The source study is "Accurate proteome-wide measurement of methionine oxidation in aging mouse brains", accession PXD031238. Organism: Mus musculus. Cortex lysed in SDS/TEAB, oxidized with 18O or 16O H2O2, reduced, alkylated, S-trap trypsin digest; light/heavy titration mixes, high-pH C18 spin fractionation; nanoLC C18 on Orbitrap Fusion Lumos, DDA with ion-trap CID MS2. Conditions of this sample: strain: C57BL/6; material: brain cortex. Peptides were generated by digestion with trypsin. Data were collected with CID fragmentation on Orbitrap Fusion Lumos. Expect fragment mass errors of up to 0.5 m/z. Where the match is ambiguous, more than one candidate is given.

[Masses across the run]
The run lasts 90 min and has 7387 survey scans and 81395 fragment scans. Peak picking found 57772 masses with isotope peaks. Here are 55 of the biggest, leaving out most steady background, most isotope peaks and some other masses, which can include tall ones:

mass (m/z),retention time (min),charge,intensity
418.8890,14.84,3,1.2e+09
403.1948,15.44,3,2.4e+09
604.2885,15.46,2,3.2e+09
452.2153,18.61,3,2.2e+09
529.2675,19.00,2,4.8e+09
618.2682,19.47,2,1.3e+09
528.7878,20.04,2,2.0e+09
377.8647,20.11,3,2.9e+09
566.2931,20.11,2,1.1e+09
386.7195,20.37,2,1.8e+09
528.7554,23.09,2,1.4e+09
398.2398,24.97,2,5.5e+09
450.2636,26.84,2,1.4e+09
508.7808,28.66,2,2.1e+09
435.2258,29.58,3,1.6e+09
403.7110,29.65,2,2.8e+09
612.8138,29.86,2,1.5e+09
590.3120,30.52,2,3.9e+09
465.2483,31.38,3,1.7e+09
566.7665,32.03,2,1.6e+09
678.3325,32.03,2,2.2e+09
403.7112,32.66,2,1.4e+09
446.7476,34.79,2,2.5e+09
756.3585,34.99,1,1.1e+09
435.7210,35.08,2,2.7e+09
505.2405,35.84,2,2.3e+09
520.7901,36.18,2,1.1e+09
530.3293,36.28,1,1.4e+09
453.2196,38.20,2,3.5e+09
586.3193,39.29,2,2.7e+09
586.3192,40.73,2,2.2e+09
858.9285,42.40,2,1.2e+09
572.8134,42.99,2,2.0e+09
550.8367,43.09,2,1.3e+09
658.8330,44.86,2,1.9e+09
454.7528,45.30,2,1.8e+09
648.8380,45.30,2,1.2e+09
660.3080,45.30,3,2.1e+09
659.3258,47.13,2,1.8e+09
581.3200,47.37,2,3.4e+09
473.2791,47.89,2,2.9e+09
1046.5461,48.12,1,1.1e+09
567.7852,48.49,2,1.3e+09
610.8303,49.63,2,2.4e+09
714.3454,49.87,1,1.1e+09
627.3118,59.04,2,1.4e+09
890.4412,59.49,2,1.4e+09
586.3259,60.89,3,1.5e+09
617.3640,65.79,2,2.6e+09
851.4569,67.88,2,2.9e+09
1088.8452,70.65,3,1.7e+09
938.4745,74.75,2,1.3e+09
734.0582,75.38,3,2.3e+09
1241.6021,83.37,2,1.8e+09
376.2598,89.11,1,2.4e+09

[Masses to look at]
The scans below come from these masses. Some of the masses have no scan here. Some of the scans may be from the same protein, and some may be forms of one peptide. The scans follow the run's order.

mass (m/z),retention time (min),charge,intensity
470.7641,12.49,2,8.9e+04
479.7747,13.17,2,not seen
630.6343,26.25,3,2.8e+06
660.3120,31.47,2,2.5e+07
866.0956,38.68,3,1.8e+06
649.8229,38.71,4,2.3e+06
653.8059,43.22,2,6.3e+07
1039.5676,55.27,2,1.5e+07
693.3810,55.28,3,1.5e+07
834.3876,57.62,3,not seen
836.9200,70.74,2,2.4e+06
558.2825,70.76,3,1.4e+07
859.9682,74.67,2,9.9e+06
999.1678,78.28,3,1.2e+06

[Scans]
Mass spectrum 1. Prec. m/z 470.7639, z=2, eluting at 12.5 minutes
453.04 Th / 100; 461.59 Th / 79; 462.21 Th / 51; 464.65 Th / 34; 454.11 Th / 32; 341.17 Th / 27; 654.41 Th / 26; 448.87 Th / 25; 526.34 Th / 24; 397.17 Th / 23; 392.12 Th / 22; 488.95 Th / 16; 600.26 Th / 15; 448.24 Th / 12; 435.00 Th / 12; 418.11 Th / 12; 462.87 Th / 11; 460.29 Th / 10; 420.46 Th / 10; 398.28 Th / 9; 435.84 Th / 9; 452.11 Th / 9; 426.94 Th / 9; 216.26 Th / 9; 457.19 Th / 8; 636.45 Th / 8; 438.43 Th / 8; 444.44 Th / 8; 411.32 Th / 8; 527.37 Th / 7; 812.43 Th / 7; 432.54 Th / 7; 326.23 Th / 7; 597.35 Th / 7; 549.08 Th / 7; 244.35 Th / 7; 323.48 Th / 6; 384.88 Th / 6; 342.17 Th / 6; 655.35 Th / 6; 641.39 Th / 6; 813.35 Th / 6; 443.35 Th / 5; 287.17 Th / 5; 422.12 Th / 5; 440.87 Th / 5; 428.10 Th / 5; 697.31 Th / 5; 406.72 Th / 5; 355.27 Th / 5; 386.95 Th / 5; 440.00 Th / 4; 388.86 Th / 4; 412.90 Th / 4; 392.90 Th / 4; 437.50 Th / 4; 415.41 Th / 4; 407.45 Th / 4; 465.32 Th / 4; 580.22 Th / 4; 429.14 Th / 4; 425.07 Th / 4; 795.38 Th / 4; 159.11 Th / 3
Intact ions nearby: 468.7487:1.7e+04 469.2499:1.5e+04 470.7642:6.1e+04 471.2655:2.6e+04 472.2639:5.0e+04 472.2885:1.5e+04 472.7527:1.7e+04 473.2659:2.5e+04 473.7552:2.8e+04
Top hit: TGGAGAGKPPK (secure, 99%)
Source protein: Isoform 12 of Potassium voltage-gated channel subfamily KQT member 2 (Kcnq2, Q9Z351-12) (or a close relative)
Interpreted peaks: 159.11 [b2], 287.17 [b4], 326.23 [b5-H2O], 341.17 [y3], 397.17 [b6-H2O], 420.46 [y10++], 461.59 [parent-H2O++], 526.34 [y5], 527.37 [y5 isotope], 597.35 [y6], 600.26 [b8], 654.41 [y7], 655.35 [y7 isotope], 697.31 [b9]

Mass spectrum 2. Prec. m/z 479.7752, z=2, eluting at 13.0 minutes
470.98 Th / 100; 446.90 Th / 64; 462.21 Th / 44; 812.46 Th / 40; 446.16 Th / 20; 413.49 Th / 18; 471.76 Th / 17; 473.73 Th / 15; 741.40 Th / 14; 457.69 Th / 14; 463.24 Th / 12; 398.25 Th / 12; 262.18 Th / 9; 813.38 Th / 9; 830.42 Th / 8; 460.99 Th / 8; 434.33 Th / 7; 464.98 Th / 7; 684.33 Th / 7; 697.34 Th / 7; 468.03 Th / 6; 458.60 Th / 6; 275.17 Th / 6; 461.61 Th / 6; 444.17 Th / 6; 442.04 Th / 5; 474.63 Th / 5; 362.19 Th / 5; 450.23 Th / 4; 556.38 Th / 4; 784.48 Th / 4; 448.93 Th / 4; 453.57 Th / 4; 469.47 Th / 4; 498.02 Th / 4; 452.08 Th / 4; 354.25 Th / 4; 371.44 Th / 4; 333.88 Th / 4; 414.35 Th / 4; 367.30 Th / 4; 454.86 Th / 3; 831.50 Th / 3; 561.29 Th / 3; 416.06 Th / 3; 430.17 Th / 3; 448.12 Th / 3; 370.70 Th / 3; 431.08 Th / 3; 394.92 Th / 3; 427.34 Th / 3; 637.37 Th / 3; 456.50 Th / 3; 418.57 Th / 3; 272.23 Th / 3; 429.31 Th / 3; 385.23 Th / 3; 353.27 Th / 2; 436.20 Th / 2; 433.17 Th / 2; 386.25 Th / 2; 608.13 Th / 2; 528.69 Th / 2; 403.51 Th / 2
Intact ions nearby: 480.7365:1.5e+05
Top hit: RLQGTQGAK (secure, 99%)
Source protein: Serine/threonine-protein phosphatase 2A 56 kDa regulatory subunit beta isoform (Ppp2r5b, Q6PD28)
Interpreted peaks: 275.17 [y3], 398.25 [b3], 470.98 [parent-H2O++], 556.38 [b5], 561.29 [y6], 684.33 [b6], 741.40 [b7], 812.46 [b8], 813.38 [b8 isotope]

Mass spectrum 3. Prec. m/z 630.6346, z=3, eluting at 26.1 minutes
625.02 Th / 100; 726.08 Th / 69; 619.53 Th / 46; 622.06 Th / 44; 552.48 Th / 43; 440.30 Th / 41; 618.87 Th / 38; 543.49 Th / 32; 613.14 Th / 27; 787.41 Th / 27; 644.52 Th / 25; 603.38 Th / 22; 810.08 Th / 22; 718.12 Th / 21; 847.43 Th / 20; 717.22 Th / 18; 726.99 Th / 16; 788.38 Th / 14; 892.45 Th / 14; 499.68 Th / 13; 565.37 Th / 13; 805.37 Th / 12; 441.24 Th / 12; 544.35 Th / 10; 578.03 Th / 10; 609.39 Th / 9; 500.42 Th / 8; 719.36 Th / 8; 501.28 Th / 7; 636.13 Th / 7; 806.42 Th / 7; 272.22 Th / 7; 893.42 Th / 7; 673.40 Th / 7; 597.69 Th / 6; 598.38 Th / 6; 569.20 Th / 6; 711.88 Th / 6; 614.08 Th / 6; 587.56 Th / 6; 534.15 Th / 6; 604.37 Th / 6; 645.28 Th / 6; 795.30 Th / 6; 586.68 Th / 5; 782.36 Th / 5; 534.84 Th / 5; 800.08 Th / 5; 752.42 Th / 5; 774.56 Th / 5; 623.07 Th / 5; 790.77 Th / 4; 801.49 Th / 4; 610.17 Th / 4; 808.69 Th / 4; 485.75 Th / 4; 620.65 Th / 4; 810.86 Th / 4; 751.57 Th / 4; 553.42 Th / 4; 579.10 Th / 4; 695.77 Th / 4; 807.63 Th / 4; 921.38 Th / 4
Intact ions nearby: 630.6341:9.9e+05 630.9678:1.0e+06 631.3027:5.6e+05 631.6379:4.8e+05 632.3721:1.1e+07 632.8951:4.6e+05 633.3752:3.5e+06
Top hit: HHIIGDNPNSSDYPAPR (secure, 99%)
Source protein: Neurobeachin (Nbea, Q9EPN1)
Interpreted peaks: 272.22 [y2], 440.30 [y4], 441.24 [y4 isotope], 499.68 [b9++], 543.49 [b10++], 552.48 [y10++], 578.03 [b11-H2O++], 603.38 [y5], 604.37 [y5 isotope], 609.39 [y11++], 625.02 [parent-H2O+++], 644.52 [b12++], 673.40 [b6], 726.08 [b13++], 774.56 [b14++], 787.41 [b7], 805.37 [y7], 806.42 [y7 isotope], 810.08 [b15++], 892.45 [y8], 893.42 [y8 isotope]

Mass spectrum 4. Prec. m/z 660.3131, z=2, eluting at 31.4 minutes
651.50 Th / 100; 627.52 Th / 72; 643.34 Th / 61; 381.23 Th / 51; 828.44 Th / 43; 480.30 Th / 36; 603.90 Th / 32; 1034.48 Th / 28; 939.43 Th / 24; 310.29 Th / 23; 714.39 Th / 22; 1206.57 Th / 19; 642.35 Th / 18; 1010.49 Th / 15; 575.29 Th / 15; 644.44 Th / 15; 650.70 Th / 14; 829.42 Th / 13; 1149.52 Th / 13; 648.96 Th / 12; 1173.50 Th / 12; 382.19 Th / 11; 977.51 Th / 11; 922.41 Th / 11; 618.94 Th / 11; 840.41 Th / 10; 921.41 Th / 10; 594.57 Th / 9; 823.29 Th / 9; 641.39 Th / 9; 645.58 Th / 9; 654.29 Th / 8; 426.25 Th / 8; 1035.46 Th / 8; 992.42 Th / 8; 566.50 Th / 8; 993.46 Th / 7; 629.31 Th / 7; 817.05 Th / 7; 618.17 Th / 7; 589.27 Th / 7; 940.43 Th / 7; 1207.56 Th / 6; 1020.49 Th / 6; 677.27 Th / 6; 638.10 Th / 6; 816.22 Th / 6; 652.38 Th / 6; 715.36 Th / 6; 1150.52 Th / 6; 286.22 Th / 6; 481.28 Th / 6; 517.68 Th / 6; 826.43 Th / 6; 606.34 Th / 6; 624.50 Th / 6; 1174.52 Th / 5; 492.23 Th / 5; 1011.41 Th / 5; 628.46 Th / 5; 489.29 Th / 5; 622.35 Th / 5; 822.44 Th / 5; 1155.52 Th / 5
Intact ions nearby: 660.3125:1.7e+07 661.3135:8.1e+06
Top hit: not identified

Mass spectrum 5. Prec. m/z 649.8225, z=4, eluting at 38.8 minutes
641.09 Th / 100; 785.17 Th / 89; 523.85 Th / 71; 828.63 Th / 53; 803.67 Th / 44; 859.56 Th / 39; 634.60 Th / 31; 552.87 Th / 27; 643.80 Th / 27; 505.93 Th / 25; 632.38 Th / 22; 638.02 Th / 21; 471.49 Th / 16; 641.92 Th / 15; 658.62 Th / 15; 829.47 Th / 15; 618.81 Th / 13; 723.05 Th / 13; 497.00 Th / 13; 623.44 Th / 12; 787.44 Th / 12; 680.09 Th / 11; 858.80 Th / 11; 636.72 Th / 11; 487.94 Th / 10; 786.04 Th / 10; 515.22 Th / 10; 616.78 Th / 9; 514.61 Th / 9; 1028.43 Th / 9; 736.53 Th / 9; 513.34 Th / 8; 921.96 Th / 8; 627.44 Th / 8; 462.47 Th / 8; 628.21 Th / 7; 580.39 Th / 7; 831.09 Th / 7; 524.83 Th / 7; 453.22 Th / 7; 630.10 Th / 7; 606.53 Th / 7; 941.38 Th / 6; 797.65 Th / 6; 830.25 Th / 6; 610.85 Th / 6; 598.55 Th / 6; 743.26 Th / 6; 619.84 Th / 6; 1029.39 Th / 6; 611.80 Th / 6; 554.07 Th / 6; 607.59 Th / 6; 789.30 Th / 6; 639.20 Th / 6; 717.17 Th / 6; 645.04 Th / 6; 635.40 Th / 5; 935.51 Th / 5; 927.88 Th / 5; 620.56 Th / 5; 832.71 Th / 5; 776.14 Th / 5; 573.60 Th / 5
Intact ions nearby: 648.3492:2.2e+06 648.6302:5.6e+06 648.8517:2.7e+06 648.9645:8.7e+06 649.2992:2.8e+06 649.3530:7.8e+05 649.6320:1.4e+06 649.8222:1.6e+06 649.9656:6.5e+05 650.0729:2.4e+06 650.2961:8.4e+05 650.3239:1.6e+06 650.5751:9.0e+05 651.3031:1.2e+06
Top hit: TSSDHTNPTSPLLVKPSDLSEENK (probable, 90%)
Source protein: RalBP1-associated Eps domain-containing protein 1 (Reps1, O54916)
Interpreted peaks: 471.49 [b9++], 523.85 [y14+++], 552.87 [y15+++], 618.81 [y17+++], 623.44 [y11++], 680.09 [y12++], 736.53 [y13++ or b21+++], 743.26 [b7], 785.17 [y14++], 803.67 [y22+++], 828.63 [y15++], 941.38 [b9], 1028.43 [b10], 1029.39 [b10 isotope]

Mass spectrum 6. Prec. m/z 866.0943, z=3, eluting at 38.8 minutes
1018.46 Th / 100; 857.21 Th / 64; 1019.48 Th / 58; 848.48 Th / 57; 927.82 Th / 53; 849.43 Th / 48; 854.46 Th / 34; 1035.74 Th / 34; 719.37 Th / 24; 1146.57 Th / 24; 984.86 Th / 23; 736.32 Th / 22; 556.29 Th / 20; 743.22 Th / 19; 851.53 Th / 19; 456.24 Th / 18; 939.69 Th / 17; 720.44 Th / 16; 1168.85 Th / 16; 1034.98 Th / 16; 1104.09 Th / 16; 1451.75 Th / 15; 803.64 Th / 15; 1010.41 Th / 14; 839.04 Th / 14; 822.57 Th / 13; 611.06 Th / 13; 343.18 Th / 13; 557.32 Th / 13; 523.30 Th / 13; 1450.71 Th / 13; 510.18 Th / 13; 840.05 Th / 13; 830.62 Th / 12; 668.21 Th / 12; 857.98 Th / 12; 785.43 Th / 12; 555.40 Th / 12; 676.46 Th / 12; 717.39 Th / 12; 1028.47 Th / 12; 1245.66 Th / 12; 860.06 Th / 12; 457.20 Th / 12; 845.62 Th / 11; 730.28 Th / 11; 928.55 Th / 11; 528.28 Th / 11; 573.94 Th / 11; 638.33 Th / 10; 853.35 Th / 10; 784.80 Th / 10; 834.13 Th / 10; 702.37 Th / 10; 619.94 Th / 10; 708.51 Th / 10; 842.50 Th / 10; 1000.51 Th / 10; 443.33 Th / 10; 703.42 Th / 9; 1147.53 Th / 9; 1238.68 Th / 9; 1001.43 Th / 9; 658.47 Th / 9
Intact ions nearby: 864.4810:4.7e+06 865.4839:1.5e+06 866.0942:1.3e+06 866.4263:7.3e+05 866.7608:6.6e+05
Same neutral mass as scan 5, at another charge and at about the same time. Recurring here: that scan's b7, b10, y14++ and y22+++.
Top hit: TSSDHTNPTSPLLVKPSDLSEENK (secure, 99%)
Source protein: RalBP1-associated Eps domain-containing protein 1 (Reps1, O54916)
Interpreted peaks: 510.18 [b5-H2O or y9++], 528.28 [b5], 573.94 [y10++], 619.94 [b12++], 676.46 [b13++], 702.37 [y6-NH3], 719.37 [y6], 743.22 [b7], 785.43 [y14++], 803.64 [y22+++], 927.82 [y17++], 939.69 [b18++], 984.86 [y18++], 1000.51 [y9-H2O or a10], 1010.41 [b10-H2O], 1018.46 [y9], 1019.48 [y9 isotope], 1028.47 [b10], 1034.98 [y19++], 1146.57 [y10], 1147.53 [y10 isotope], 1168.85 [b22++], 1238.68 [b12], 1245.66 [y11], 1450.71 [b14]

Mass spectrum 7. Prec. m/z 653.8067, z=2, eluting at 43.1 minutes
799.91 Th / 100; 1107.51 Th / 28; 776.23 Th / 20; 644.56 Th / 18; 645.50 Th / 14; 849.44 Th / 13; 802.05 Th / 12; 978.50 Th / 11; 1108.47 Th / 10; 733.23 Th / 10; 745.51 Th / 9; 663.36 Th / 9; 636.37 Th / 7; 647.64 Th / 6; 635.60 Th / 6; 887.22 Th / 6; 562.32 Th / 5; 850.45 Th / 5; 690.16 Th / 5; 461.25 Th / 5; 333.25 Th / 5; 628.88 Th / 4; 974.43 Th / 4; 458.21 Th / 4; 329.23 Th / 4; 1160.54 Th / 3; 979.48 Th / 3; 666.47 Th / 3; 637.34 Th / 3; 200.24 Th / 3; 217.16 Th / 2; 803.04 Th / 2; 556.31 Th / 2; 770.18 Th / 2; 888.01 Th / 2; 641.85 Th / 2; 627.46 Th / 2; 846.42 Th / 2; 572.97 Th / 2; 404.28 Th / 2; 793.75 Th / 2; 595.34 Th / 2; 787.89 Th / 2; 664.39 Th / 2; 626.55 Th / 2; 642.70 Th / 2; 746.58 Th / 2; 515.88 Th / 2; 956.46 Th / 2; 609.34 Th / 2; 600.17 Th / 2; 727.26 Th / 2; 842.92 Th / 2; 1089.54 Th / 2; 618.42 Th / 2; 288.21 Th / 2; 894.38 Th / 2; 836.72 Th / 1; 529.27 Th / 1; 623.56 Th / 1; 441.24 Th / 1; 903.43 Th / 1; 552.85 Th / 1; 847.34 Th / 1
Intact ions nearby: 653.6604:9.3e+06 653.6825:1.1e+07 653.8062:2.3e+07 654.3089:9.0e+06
Top hit: AQEEWTTGAWK (secure, 99%)
Source protein: Secretory carrier-associated membrane protein 5 (Scamp5, Q9JKD3)
Interpreted peaks: 200.24 [b2], 329.23 [b3], 333.25 [y2], 404.28 [y3], 458.21 [b4], 461.25 [y4], 562.32 [y5], 644.56 [parent-H2O++], 663.36 [y6], 664.39 [y6 isotope], 745.51 [b6], 746.58 [b6 isotope], 846.42 [b7], 847.34 [b7 isotope], 849.44 [y7], 850.45 [y7 isotope], 903.43 [b8], 974.43 [b9], 978.50 [y8], 979.48 [y8 isotope], 1107.51 [y9], 1108.47 [y9 isotope], 1160.54 [b10]

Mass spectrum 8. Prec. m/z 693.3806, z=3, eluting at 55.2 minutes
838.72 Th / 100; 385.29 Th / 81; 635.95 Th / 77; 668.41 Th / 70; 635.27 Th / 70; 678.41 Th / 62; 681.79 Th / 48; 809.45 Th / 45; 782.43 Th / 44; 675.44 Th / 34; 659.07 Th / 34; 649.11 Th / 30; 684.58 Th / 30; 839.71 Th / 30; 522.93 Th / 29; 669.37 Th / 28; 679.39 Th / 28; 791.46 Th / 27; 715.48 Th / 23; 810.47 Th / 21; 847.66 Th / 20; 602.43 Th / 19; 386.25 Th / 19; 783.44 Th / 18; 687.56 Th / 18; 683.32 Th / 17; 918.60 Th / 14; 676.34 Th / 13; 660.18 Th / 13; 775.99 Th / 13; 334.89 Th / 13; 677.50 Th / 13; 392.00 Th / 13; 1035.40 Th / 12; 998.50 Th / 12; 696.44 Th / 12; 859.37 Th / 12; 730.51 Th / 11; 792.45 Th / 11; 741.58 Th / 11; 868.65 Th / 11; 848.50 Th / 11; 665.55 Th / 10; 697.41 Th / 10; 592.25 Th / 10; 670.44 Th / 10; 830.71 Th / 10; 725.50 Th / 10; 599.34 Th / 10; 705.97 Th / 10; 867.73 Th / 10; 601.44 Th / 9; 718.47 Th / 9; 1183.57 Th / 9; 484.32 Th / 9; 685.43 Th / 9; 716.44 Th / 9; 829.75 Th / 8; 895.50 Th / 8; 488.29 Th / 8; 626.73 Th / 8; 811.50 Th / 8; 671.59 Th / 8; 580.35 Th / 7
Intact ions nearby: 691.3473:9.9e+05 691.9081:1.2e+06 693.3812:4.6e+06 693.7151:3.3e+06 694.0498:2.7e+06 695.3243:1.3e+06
Top hit: GAAGSGPVVLPAGM[Oxidation]INPSVPIR as its M+2 isotope (probable, 85%)
Source protein: Neurobeachin (Nbea, Q9EPN1)
Interpreted peaks: 334.89 [y6++], 385.29 [y3], 386.25 [y3 isotope], 484.32 [y4], 580.35 [b8-NH3], 668.41 [y6], 669.37 [y6 isotope], 678.41 [b9-H2O], 679.39 [b9-H2O isotope], 696.44 [b9], 782.43 [y7], 783.44 [y7 isotope], 791.46 [b10-H2O], 792.45 [b10-H2O isotope], 809.45 [b10], 810.47 [b10 isotope], 838.72 [y16++], 895.50 [y8]

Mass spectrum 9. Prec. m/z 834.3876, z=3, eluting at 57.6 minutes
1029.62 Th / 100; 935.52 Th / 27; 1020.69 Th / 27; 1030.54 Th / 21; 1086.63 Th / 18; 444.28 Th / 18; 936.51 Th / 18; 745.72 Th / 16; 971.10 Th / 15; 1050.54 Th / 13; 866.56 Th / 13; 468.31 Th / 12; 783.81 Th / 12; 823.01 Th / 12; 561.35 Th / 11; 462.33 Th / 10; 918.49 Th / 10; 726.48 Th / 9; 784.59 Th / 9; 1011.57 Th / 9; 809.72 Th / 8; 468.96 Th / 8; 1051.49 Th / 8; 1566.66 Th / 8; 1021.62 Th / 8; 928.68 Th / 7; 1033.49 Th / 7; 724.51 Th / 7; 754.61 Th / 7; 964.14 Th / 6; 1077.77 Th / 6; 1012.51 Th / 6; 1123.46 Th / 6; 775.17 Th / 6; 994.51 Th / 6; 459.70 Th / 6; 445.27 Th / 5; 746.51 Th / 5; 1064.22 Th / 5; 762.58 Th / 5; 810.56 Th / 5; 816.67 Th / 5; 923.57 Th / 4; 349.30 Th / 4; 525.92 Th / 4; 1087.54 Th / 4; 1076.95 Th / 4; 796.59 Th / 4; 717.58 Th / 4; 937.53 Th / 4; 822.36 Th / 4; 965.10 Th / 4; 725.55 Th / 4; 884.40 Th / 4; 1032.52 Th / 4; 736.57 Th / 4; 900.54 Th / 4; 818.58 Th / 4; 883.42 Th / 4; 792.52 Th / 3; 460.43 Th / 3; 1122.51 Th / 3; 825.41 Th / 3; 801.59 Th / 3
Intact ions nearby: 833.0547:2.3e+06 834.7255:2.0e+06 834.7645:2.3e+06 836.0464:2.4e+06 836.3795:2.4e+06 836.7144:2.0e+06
Top hit: TDLNPDNLQ[Ammonia-loss]GGDDLDPNYVLSSR (uncertain, 50%); else TDLNPDN[Ammonia-loss]LQGGDDLDPNYVLSSR (outside chance, 5%)
The fragments leave the site open.
Source protein: Creatine kinase B-type (Ckb, Q04447), if the peptide is right
Interpreted peaks, taking the likeliest candidate: 349.30 [y3], 444.28 [b4 or y4-H2O], 462.33 [y4], 468.31 [y8++], 525.92 [y9++], 561.35 [y5], 724.51 [y6], 725.55 [y6 isotope], 726.48 [b14++], 754.61 [y14++], 783.81 [b15++], 809.72 [y15++], 866.56 [y16++], 883.42 [b8], 918.49 [y8-NH3], 923.57 [y17++], 935.52 [y8], 936.51 [y8 isotope], 971.10 [b18++], 994.51 [b9], 1011.57 [b19-H2O++], 1020.69 [b19++ or y19-H2O++], 1029.62 [y19++], 1032.52 [y9-H2O], 1050.54 [y9], 1076.95 [b20++], 1086.63 [y20++], 1566.66 [b15]

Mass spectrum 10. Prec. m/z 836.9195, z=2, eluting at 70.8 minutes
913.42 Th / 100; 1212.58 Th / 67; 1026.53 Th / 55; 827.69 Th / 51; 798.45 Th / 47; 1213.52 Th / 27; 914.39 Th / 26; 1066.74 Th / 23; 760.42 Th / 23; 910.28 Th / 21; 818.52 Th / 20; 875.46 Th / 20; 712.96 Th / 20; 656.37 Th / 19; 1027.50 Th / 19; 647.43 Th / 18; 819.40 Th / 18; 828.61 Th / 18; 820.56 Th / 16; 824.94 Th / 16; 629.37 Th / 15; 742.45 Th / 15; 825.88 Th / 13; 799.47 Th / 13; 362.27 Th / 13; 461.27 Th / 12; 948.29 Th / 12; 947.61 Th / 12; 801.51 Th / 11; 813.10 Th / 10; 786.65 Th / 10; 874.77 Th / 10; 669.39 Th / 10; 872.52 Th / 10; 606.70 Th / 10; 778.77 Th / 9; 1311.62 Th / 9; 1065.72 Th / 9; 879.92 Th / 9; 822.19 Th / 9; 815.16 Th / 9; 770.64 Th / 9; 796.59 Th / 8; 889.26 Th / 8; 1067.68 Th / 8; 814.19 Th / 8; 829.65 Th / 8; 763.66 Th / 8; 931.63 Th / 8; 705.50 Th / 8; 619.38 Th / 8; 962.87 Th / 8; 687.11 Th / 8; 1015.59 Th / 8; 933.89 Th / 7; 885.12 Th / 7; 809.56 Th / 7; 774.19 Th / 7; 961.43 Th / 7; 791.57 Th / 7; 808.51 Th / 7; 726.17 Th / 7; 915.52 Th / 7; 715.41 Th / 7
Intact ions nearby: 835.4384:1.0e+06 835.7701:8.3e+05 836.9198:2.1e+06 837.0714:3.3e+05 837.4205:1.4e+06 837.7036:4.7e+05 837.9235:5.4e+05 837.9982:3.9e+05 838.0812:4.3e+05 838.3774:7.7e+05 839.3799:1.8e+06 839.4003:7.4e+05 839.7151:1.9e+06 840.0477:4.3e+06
Top hit: TFLVWIN[Deamidated]EEDHLR (secure, 99%)
Source protein: Creatine kinase B-type (Ckb, Q04447)
Interpreted peaks: 362.27 [b3], 461.27 [b4], 619.38 [a5], 629.37 [b5-H2O], 647.43 [b5], 656.37 [y10++], 669.39 [y5], 712.96 [y11++], 742.45 [b6-H2O], 760.42 [b6], 786.65 [y12++], 798.45 [y6], 799.47 [y6 isotope], 827.69 [parent-H2O++], 875.46 [b7], 913.42 [y7], 914.39 [y7 isotope], 1026.53 [y8], 1027.50 [y8 isotope], 1212.58 [y9], 1213.52 [y9 isotope], 1311.62 [y10]

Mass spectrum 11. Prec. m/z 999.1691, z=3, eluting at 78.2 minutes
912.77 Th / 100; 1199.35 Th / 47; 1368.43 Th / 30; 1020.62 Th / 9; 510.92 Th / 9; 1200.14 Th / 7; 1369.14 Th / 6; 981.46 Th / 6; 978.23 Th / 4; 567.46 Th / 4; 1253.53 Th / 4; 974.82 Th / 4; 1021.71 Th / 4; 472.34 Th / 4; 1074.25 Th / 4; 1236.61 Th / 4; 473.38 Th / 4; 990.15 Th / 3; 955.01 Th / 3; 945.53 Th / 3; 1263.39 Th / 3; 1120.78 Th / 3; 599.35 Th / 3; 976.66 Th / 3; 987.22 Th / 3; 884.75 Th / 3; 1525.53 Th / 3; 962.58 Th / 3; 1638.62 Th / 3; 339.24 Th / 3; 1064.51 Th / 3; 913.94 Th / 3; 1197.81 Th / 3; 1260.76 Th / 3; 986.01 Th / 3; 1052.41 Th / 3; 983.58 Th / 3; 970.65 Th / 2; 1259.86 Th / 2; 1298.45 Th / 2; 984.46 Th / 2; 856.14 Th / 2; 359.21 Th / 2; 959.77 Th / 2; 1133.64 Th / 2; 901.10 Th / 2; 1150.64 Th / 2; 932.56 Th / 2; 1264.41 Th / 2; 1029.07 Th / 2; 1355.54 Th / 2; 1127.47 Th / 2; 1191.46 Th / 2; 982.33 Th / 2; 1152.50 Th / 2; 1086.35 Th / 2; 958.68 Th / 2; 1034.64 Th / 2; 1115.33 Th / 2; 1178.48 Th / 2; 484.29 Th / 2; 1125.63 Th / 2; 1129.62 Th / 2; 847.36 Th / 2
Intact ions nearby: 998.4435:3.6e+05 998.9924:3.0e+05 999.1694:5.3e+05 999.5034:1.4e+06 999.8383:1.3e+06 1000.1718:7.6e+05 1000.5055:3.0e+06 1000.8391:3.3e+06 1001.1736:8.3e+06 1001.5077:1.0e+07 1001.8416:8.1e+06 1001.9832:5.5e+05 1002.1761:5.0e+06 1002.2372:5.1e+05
Top hit: FIPLKPC[Trioxidation]FYQDFEADIPPQHLSLTK (uncertain, 40%)
Source protein: Secretory carrier-associated membrane protein 5 (Scamp5, Q9JKD3), if the peptide is right
Interpreted peaks: 510.92 [y9++], 567.46 [y10++], 599.35 [b5], 847.36 [b7], 856.14 [y15++], 912.77 [y23+++], 1020.62 [y9], 1021.71 [y9 isotope], 1133.64 [y10], 1150.64 [y19++], 1199.35 [y20++], 1263.39 [y21++], 1368.43 [y23++]

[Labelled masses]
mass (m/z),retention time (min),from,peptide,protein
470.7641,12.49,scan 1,TGGAGAGKPPK,Kcnq2 (or a close relative)
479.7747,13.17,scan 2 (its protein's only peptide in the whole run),RLQGTQGAK,Ppp2r5b (rests on one peptide)
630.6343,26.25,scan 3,HHIIGDNPNSSDYPAPR,Nbea
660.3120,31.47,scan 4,unknown,-
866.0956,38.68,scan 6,TSSDHTNPTSPLLVKPSDLSEENK,Reps1
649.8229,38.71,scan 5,TSSDHTNPTSPLLVKPSDLSEENK,Reps1
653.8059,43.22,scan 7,AQEEWTTGAWK,Scamp5
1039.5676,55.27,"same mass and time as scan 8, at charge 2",GAAGSGPVVLPAGM[Oxidation]INPSVPIR as its M+2 isotope,Nbea
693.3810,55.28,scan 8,GAAGSGPVVLPAGM[Oxidation]INPSVPIR as its M+2 isotope,Nbea
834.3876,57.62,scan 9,TDLNPDNLQ[Ammonia-loss]GGDDLDPNYVLSSR (only a guess),"Ckb, if the peptide is right"
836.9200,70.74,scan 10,TFLVWIN[Deamidated]EEDHLR,Ckb
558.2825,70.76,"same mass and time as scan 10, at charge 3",TFLVWIN[Deamidated]EEDHLR,Ckb
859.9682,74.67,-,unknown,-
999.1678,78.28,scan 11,FIPLKPC[Trioxidation]FYQDFEADIPPQHLSLTK (only a guess),"Scamp5, if the peptide is right"

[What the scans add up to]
- Scans 3 and 8: 2 peptides of Neurobeachin (Nbea, Q9EPN1). These scans cover residues 37-58 and 2747-2763 of its 2936 residues.